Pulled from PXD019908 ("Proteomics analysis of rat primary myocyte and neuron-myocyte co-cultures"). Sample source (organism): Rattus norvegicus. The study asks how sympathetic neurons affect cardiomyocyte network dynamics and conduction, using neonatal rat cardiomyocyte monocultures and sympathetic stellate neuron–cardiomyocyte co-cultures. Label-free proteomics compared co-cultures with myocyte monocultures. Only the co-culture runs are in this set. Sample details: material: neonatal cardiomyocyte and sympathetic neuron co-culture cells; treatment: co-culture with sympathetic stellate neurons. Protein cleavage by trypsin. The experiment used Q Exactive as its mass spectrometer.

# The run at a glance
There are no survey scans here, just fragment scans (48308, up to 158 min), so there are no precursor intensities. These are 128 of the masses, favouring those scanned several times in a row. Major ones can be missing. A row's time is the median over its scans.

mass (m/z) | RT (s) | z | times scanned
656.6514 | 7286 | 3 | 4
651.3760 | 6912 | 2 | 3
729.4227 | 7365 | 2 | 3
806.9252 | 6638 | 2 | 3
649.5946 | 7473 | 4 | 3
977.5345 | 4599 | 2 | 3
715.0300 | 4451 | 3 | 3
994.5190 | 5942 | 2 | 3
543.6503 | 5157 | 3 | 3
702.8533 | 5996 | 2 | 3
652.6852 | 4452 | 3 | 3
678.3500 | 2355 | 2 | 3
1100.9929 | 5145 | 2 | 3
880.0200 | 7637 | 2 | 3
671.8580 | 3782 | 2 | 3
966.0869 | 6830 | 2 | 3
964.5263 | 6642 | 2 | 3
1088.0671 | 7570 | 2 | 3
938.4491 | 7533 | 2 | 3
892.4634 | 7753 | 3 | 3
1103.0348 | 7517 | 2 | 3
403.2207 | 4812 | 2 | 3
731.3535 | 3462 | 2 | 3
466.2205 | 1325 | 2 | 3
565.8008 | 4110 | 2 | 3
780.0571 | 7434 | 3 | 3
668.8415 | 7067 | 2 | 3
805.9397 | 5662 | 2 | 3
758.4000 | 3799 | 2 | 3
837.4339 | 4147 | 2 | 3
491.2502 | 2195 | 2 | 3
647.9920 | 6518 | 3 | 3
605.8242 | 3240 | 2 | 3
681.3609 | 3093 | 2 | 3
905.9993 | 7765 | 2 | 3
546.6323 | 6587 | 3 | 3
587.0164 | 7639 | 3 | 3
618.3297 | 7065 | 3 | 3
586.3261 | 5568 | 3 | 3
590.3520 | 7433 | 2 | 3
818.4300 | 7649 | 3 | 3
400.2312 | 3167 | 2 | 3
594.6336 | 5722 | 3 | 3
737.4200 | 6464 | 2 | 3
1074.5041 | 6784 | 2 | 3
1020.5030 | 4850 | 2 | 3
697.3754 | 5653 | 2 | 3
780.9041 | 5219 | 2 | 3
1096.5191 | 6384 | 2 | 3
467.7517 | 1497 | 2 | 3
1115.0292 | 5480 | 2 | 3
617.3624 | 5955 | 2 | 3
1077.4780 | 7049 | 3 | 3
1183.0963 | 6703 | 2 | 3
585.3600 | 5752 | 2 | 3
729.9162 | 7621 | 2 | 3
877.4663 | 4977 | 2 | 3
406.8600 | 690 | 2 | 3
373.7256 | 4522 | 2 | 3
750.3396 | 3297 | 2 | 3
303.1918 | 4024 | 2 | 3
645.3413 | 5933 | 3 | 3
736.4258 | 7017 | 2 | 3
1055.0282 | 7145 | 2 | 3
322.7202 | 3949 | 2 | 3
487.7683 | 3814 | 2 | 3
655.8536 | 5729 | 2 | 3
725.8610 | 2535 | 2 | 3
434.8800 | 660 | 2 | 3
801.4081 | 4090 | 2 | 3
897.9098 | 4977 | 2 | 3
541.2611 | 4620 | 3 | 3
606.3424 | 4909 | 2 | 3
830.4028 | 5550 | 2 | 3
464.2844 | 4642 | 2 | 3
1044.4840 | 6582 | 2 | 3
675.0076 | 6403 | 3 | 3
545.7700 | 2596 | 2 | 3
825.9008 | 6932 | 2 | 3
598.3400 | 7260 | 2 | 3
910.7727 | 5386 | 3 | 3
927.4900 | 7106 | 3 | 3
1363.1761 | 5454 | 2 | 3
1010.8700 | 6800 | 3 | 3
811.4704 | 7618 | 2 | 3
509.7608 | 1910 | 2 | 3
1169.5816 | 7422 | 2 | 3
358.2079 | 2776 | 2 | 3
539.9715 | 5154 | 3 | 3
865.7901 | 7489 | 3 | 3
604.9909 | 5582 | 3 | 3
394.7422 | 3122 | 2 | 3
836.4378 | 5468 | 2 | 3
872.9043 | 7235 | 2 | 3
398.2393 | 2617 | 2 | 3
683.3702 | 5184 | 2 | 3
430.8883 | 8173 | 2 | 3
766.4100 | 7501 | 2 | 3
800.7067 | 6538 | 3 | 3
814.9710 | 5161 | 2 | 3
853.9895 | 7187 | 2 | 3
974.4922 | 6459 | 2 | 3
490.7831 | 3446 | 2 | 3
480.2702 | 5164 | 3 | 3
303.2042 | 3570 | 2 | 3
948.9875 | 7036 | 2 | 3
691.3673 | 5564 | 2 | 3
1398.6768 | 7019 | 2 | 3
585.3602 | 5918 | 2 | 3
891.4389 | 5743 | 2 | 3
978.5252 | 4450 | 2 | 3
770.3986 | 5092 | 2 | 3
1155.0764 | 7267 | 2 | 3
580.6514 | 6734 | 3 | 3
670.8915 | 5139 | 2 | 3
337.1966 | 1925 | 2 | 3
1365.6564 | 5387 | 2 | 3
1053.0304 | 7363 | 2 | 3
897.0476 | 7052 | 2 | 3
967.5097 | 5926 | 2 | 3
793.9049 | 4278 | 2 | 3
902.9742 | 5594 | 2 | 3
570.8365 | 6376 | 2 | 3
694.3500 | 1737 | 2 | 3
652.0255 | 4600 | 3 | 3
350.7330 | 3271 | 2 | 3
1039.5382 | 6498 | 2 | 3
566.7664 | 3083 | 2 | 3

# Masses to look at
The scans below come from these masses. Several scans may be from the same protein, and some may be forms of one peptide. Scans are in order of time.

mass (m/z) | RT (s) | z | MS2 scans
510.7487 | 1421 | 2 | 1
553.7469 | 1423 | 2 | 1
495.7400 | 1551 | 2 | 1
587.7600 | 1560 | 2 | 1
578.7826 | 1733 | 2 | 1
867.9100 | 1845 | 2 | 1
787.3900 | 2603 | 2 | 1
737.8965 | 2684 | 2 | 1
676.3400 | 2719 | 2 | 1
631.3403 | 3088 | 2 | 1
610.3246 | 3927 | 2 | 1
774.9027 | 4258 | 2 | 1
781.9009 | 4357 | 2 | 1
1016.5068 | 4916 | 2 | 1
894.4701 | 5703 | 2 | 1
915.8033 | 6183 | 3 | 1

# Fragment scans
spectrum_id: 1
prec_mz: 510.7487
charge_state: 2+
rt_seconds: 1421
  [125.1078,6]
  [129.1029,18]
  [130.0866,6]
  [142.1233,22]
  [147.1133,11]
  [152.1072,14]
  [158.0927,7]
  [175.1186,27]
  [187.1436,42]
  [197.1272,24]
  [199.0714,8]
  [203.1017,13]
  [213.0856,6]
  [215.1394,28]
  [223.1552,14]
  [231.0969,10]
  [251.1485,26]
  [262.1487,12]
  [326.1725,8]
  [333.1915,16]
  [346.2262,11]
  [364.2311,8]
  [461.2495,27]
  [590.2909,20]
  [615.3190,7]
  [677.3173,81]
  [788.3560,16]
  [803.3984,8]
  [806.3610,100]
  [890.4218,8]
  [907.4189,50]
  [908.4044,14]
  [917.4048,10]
Top candidate: LTESEQASR (99%)
Protein: Nuclear mitotic apparatus protein 1 (Numa1, F1LW91)
Fragment annotation:
ion	m/z
y7	806.3610
y6	677.3173
y8	907.4189
a2	187.1436
b2	215.1394
y1	175.1186
y4	461.2495
b2-H2O	197.1272
y5	590.2909
y7-H2O	788.3560
y3	333.1915
internal TE-CO	203.1017
y2	262.1487
internal TE	231.0969
b3-H2O	326.1725
y1-NH3	158.0927
internal TE-H2O	213.0856

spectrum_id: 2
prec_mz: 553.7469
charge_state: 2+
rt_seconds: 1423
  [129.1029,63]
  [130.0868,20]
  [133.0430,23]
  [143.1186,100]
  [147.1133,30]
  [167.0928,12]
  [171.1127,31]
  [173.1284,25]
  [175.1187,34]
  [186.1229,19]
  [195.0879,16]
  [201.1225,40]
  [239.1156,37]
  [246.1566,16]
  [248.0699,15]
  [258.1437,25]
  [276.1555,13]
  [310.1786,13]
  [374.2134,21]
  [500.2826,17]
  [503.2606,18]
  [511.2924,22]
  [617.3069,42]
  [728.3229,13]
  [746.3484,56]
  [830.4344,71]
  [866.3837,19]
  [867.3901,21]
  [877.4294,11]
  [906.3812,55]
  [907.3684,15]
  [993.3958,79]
Top candidate: ISC(+57.02)ENEQAR (99%)
Protein: Tyrosine-protein phosphatase non-receptor type 12 (Ptpn12, A6K5C4)
Fragment annotation:
ion	m/z
y8	993.3958
y6	746.3484
y7	906.3812
y5	617.3069
b2	201.1225
y1	175.1187
a2	173.1284
imm C(cam)	133.0430
y3	374.2134
y4	503.2606
y2	246.1566
internal SC(+57.02)	248.0699
y6-H2O	728.3229

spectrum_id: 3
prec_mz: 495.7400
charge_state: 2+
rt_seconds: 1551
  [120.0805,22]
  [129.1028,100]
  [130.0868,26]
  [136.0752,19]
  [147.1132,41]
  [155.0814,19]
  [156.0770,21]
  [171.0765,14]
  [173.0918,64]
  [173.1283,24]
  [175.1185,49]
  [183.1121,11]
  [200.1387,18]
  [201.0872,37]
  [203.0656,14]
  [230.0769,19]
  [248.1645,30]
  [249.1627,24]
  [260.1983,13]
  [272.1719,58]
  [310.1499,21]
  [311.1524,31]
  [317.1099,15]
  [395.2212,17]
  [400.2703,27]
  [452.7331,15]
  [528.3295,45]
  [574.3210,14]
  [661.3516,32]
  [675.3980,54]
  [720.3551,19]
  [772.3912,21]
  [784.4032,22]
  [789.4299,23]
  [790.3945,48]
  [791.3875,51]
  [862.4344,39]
Top candidate: AEESGQELK (99%)
Protein: Nuclear mitotic apparatus protein 1 (Numa1, F1LW91)
Fragment annotation:
ion	m/z
y1-H2O	129.1028
a2	173.0918
y7	790.3945
y1	147.1132
b2	201.0872
y6	661.3516
y1-NH3	130.0868
y7-H2O	772.3912
y5	574.3210
y2	260.1983

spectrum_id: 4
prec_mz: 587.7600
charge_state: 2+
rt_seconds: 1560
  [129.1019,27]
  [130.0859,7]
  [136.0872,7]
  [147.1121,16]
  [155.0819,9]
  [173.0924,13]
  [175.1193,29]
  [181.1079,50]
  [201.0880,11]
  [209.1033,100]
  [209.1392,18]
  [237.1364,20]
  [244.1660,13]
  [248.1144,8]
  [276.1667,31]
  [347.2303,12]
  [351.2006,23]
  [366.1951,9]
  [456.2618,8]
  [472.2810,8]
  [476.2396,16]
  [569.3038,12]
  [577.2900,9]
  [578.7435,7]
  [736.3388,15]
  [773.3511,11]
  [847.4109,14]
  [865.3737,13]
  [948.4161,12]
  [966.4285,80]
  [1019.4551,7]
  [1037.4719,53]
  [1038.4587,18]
Top candidate: HATEMEAETR (99%)
Protein: Nuclear mitotic apparatus protein 1 (Numa1, F1LW91)
Fragment annotation:
ion	m/z
b2	209.1033
y8	966.4285
y9	1037.4719
a2	181.1079
y2	276.1667
y1	175.1193
y4	476.2396
y6	736.3388
internal AT	173.0924
y7	865.3737
y8-H2O	948.4161
internal EA	201.0880
internal AT-H2O	155.0819
y9-H2O	1019.4551

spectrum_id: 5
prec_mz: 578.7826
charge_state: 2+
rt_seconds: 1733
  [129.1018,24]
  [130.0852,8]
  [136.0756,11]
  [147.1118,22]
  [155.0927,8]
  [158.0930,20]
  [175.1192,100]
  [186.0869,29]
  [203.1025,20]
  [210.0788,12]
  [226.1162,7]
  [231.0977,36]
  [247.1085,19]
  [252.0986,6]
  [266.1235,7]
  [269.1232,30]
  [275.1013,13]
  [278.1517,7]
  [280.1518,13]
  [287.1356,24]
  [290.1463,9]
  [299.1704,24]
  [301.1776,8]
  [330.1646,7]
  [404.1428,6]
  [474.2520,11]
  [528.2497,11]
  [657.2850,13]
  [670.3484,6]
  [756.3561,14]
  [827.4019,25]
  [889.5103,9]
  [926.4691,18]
Top candidate: TEVAVESHER (99%)
Protein: tRNA-dihydrouridine(47) synthase [NAD(P)(+)]-like (Dus3l, Q3KRC5)
Fragment annotation:
ion	m/z
y1	175.1192
b2	231.0977
y7	827.4019
y2-NH3	287.1356
y1-NH3	158.0930
a2	203.1025
y8	926.4691
y6	756.3561
y5	657.2850
y4	528.2497
b3	330.1646

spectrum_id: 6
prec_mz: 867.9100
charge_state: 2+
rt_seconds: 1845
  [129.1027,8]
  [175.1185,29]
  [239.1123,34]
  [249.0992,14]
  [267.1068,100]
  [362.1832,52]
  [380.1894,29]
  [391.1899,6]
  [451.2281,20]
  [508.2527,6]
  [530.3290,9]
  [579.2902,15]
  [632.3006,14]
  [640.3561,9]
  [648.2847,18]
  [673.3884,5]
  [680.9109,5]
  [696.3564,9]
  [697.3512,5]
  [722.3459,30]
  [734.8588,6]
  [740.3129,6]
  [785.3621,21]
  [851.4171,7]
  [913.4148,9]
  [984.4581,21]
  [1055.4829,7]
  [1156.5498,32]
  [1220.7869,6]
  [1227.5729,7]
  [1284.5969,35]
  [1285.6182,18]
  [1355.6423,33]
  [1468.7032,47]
Top candidate: HELAGATAAQHGAESER (99%)
Protein: Nuclear mitotic apparatus protein 1 (Numa1, F1LW91)
Fragment annotation:
ion	m/z
b2	267.1068
b3-H2O	362.1832
y15	1468.7032
y13	1284.5969
a2	239.1123
y14	1355.6423
y11	1156.5498
b3	380.1894
y1	175.1185
y7	785.3621
y9	984.4581
b4	451.2281
y6	648.2847
b6	579.2902
b2-H2O	249.0992
y8	913.4148
y12	1227.5729
y10	1055.4829
y3	391.1899
b5	508.2527
y15^2	734.8588

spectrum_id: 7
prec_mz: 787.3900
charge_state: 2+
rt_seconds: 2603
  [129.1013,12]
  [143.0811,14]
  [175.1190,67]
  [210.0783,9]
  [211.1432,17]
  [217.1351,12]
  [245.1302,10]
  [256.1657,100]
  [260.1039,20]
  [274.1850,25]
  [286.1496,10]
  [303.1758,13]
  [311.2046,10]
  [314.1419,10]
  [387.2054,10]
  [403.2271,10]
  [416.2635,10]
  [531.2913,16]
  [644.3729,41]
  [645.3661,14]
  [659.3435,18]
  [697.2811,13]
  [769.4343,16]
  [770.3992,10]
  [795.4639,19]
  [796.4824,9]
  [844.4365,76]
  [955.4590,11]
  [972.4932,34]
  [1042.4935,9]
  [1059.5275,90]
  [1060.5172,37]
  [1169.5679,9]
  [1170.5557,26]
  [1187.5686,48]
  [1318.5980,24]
Top candidate: AALMQSQGQQQEVR (99%)
Protein: Nuclear mitotic apparatus protein 1 (Numa1, F1LW91)
Fragment annotation:
ion	m/z
b3	256.1657
y9	1059.5275
y7	844.4365
y1	175.1190
y10	1187.5686
y8	972.4932
y10-NH3	1170.5557
y2	274.1850
y11	1318.5980
internal MQ	260.1039
y5	659.3435
y4	531.2913
b2	143.0811
internal LM-CO	217.1351
y8-NH3	955.4590
y3	403.2271
b4	387.2054
internal LM	245.1302
y9-NH3	1042.4935
y10-H2O	1169.5679

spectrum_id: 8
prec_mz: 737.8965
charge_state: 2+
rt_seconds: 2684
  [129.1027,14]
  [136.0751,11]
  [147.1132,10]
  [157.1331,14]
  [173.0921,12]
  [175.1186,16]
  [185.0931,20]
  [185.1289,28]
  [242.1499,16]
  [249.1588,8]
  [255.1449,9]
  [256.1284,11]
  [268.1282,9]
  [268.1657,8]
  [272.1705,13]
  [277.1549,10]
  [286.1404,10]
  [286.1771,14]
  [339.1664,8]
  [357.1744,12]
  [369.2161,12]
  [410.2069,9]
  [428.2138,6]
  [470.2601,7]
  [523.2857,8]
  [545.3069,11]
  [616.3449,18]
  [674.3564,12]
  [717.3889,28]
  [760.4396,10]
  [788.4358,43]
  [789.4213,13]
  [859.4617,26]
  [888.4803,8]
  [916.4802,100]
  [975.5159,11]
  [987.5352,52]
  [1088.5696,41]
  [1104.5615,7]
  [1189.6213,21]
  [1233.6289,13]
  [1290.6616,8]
Top candidate: IATTTAGAATAATTPR (99%)
Protein: Nuclear mitotic apparatus protein 1 (Numa1, F1LW91)
Fragment annotation:
ion	m/z
y10	916.4802
y11	987.5352
y8	788.4358
y12	1088.5696
y7	717.3889
b2	185.1289
b10	859.4617
y13	1189.6213
y6	616.3449
y1	175.1186
a2	157.1331
b3	286.1771
y2	272.1705
b4-H2O	369.2161
internal AT	173.0921
y5	545.3069
y2-NH3	255.1449
y14	1290.6616
b3-H2O	268.1657
b5-H2O	470.2601

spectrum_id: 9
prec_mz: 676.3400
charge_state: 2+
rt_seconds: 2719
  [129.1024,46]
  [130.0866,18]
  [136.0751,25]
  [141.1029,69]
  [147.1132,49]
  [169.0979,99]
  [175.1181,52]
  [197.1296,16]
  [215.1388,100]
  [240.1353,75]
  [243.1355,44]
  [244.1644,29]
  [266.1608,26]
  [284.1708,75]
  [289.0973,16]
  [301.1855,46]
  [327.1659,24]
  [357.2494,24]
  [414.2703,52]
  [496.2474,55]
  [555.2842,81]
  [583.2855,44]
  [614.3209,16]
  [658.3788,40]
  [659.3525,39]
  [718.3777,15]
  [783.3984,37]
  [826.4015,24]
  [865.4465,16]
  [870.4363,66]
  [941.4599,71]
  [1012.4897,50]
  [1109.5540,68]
Top candidate: LEPAASSLSPDHK (90%)
Protein: Paralemmin A kinase anchor protein (Pakap, A0A8I6A5A3)
Fragment annotation:
ion	m/z
a2	215.1388
internal PA	169.0979
y11^2	555.2842
internal PAA	240.1353
y2	284.1708
y9	941.4599
internal PA-CO	141.1029
y11	1109.5540
y8	870.4363
y4	496.2474
y10	1012.4897
y1	147.1132
y1-H2O	129.1024
y5	583.2855
b2	243.1355
y7	783.3984
y2-H2O	266.1608
internal PAAS	327.1659
y1-NH3	130.0866

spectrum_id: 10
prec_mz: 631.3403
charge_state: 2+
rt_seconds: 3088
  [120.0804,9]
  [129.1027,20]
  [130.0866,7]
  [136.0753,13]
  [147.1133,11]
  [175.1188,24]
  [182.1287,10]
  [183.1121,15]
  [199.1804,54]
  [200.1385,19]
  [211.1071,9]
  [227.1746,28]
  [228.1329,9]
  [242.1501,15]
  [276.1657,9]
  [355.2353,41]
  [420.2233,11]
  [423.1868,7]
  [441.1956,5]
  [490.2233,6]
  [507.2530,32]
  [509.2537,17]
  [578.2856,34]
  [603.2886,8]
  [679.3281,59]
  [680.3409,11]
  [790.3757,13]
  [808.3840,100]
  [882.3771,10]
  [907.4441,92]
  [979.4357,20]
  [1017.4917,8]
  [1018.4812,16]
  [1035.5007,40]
Top candidate: LLQVETASSSAR (99%)
Protein: Nuclear mitotic apparatus protein 1 (Numa1, F1LW91)
Fragment annotation:
ion	m/z
y8	808.3840
y9	907.4441
y7	679.3281
a2	199.1804
b3	355.2353
y10	1035.5007
y6	578.2856
y5	507.2530
b2	227.1746
y1	175.1188
internal QV-CO	200.1385
y10-H2O^2	509.2537
y10-NH3	1018.4812
internal LQ	242.1501
y8-H2O	790.3757
y4	420.2233
internal QV	228.1329
y10-H2O	1017.4917
y5-NH3	490.2233

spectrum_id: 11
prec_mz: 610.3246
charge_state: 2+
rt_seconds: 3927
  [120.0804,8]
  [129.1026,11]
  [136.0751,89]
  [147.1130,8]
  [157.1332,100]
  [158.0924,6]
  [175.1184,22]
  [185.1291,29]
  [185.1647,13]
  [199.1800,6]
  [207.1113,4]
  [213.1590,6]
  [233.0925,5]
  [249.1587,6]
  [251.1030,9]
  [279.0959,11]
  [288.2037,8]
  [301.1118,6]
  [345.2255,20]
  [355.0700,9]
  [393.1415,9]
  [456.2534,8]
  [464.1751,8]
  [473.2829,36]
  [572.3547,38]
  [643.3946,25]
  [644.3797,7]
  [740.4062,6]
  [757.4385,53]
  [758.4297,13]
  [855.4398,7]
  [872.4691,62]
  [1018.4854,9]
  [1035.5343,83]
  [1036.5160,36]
Top candidate: AIYDNAVQGLR (99%)
Protein: Leucine-rich repeat-containing protein 59 (Lrrc59, Q5RJR8)
Fragment annotation:
ion	m/z
a2	157.1332
imm Y	136.0751
y9	1035.5343
y8	872.4691
y7	757.4385
y5	572.3547
y4	473.2829
b2	185.1291
y6	643.3946
y1	175.1184
y3	345.2255
internal YDN	393.1415
y9-NH3	1018.4854
y2	288.2037
y4-NH3	456.2534
y8-NH3	855.4398
y1-NH3	158.0924
y7-NH3	740.4062

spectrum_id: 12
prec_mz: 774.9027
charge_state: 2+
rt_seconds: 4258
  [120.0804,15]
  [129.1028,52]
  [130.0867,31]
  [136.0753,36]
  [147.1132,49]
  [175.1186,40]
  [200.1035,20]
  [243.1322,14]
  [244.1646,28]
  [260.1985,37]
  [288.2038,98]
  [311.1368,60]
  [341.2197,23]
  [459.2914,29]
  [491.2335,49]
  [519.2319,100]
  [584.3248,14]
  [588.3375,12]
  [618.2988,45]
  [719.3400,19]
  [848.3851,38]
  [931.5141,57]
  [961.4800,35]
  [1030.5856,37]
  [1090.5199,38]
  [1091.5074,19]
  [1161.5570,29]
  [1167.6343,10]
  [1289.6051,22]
Top candidate: (-17.03)-QAQAHVTELEAQLK (99%)
Protein: Nuclear mitotic apparatus protein 1 (Numa1, F1LW91)
Fragment annotation:
ion	m/z
b5	519.2319
b3	311.1368
y8	931.5141
y1-H2O	129.1028
y1	147.1132
b6	618.2988
b10	1090.5199
b8	848.3851
y9	1030.5856
y2	260.1985
b9	961.4800
y1-NH3	130.0867
y4	459.2914
b11	1161.5570
b12	1289.6051
internal AQ	200.1035
b7	719.3400
y10^2	584.3248
y5	588.3375
y10	1167.6343

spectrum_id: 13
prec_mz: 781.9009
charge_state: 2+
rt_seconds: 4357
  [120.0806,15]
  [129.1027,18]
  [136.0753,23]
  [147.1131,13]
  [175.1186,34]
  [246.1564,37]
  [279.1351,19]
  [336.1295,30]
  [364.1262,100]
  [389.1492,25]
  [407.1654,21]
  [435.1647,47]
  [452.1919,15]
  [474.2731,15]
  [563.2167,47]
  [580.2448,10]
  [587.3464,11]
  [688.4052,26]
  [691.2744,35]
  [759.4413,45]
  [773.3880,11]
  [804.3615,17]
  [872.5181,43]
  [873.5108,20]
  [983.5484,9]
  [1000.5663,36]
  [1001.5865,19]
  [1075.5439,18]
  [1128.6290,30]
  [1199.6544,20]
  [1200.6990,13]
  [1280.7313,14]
Top candidate: (-17.03)-QDHAQQLATIVEAR (99%)
Protein: Nuclear mitotic apparatus protein 1 (Numa1, F1LW91)
Fragment annotation:
ion	m/z
b3	364.1262
b5	563.2167
b4	435.1647
y7	759.4413
y8	872.5181
y2	246.1564
y9	1000.5663
b6	691.2744
y1	175.1186
y10	1128.6290
a3	336.1295
y6	688.4052
a4	407.1654
y11	1199.6544
b7	804.3615
y4	474.2731
prec-NH3^2	773.3880
y5	587.3464
y9-NH3	983.5484

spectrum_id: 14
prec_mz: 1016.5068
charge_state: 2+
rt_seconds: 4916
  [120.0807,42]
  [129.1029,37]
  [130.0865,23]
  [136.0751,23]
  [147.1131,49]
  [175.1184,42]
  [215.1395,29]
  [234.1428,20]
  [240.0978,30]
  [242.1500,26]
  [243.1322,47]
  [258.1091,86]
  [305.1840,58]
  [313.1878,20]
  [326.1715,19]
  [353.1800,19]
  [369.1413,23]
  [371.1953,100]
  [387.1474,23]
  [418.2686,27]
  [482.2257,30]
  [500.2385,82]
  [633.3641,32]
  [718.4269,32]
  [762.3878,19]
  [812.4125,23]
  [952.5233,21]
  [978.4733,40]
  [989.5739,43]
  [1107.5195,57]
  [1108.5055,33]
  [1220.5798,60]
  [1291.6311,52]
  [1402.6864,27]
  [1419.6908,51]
Top candidate: LEQEIQALESEESQISAK (99%)
Protein: Paralemmin A kinase anchor protein (Pakap, A0A8I6A5A3)
Fragment annotation:
ion	m/z
b3	371.1953
internal EQ	258.1091
b4	500.2385
y11	1220.5798
y3	305.1840
y10	1107.5195
y12	1291.6311
y13	1419.6908
y1	147.1131
b2	243.1322
y9	978.4733
y1-H2O	129.1029
y6	633.3641
internal EQ-H2O	240.0978
b4-H2O	482.2257
a2	215.1395
y13-NH3	1402.6864
y4	418.2686
internal IQ	242.1500
b7	812.4125
y1-NH3	130.0865
internal IQA	313.1878
b3-H2O	353.1800
y7	762.3878

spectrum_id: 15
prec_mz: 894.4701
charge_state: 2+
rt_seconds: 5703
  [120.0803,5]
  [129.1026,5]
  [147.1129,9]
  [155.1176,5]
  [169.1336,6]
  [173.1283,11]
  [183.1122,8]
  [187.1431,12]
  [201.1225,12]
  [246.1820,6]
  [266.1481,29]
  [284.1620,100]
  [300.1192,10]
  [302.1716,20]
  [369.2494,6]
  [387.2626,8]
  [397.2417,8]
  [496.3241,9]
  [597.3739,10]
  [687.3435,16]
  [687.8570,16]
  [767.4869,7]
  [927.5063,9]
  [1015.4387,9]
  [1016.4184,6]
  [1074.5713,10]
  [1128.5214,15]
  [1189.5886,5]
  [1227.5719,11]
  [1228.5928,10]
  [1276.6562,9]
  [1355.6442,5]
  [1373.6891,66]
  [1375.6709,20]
Top candidate: LSTLPSDFC(+57.02)GLTHLVK (99%)
Protein: Leucine-rich repeat-containing protein 59 (Lrrc59, Q5RJR8)
Fragment annotation:
ion	m/z
b3-H2O	284.1620
y12	1373.6891
b3	302.1716
y12^2	687.3435
b2	201.1225
a2	173.1283
internal PSD	300.1192
y5	597.3739
y9	1074.5713
y8	927.5063
y4	496.3241
y11	1276.6562
y1	147.1129
b4-H2O	397.2417
b2-H2O	183.1122
y7	767.4869
y2	246.1820
y1-H2O	129.1026
imm F	120.0803
y10	1189.5886

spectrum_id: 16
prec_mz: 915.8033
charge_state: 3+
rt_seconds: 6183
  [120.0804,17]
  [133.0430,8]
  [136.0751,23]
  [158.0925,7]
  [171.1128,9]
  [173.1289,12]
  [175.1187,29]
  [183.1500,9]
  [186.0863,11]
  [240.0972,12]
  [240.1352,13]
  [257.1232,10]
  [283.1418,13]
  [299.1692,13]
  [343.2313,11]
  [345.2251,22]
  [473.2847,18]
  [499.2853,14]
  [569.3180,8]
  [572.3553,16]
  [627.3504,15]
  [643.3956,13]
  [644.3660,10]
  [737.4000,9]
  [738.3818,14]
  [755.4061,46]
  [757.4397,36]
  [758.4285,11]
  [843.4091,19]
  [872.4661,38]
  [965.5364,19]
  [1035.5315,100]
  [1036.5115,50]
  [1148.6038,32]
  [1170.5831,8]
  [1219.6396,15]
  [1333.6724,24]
Relative to scan 11, the neutral mass is about 1525.75 Da heavier. The peaks in common include that scan's y1, y3, y4, y5, y6, y7, y8 and y9.
Top candidate: VTGLQQQPLC(+57.02)TSVNAIYDNAVQGLR (99%)
Protein: Leucine-rich repeat-containing protein 59 (Lrrc59, Q5RJR8)
Fragment annotation:
ion	m/z
y9	1035.5315
b7	755.4061
y8	872.4661
y7	757.4397
y10	1148.6038
y1	175.1187
y12	1333.6724
imm Y	136.0751
y3	345.2251
b9	965.5364
y4	473.2847
y5	572.3553
b6	627.3504
y11	1219.6396
b7-NH3	738.3818
b5	499.2853
b3-H2O	240.1352
y6	643.3956
a2	173.1289
internal NA	186.0863
internal QQ	257.1232
internal GL	171.1128
b7-H2O	737.4000
imm C(cam)	133.0430
y1-NH3	158.0925

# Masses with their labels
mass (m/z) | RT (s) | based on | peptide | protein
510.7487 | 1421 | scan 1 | LTESEQASR | Numa1
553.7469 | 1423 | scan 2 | ISC(+57.02)ENEQAR | Ptpn12
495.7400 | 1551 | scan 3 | AEESGQELK | Numa1
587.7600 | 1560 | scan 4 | HATEMEAETR | Numa1
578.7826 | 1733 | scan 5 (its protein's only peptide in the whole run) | TEVAVESHER | Dus3l (rests on one peptide)
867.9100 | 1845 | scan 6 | HELAGATAAQHGAESER | Numa1
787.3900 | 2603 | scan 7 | AALMQSQGQQQEVR | Numa1
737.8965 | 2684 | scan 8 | IATTTAGAATAATTPR | Numa1
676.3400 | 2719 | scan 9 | LEPAASSLSPDHK | Pakap
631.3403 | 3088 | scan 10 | LLQVETASSSAR | Numa1
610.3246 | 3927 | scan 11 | AIYDNAVQGLR | Lrrc59
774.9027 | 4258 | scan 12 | (-17.03)-QAQAHVTELEAQLK | Numa1
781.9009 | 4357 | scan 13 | (-17.03)-QDHAQQLATIVEAR | Numa1
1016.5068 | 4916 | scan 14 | LEQEIQALESEESQISAK | Pakap
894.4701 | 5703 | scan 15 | LSTLPSDFC(+57.02)GLTHLVK | Lrrc59
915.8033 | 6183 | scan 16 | VTGLQQQPLC(+57.02)TSVNAIYDNAVQGLR | Lrrc59

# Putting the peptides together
- Scans 1, 3, 4, 6, 7, 8, 10, 12 and 13: 9 peptides of Nuclear mitotic apparatus protein 1 (Numa1, F1LW91). These scans cover residues 573-586, 662-675, 729-738, 781-797, 973-986, 1265-1276, 1316-1324, 1552-1560 and 2084-2099 of its 2106 residues.
- Scans 9 and 14: 2 peptides of Paralemmin A kinase anchor protein (Pakap, A0A8I6A5A3). These scans cover residues 89-106 and 416-428 of its 1299 residues.
- Scans 11, 15 and 16: 3 peptides of Leucine-rich repeat-containing protein 59 (Lrrc59, Q5RJR8). These scans cover residues 51-66 and 268-292 of its 307 residues.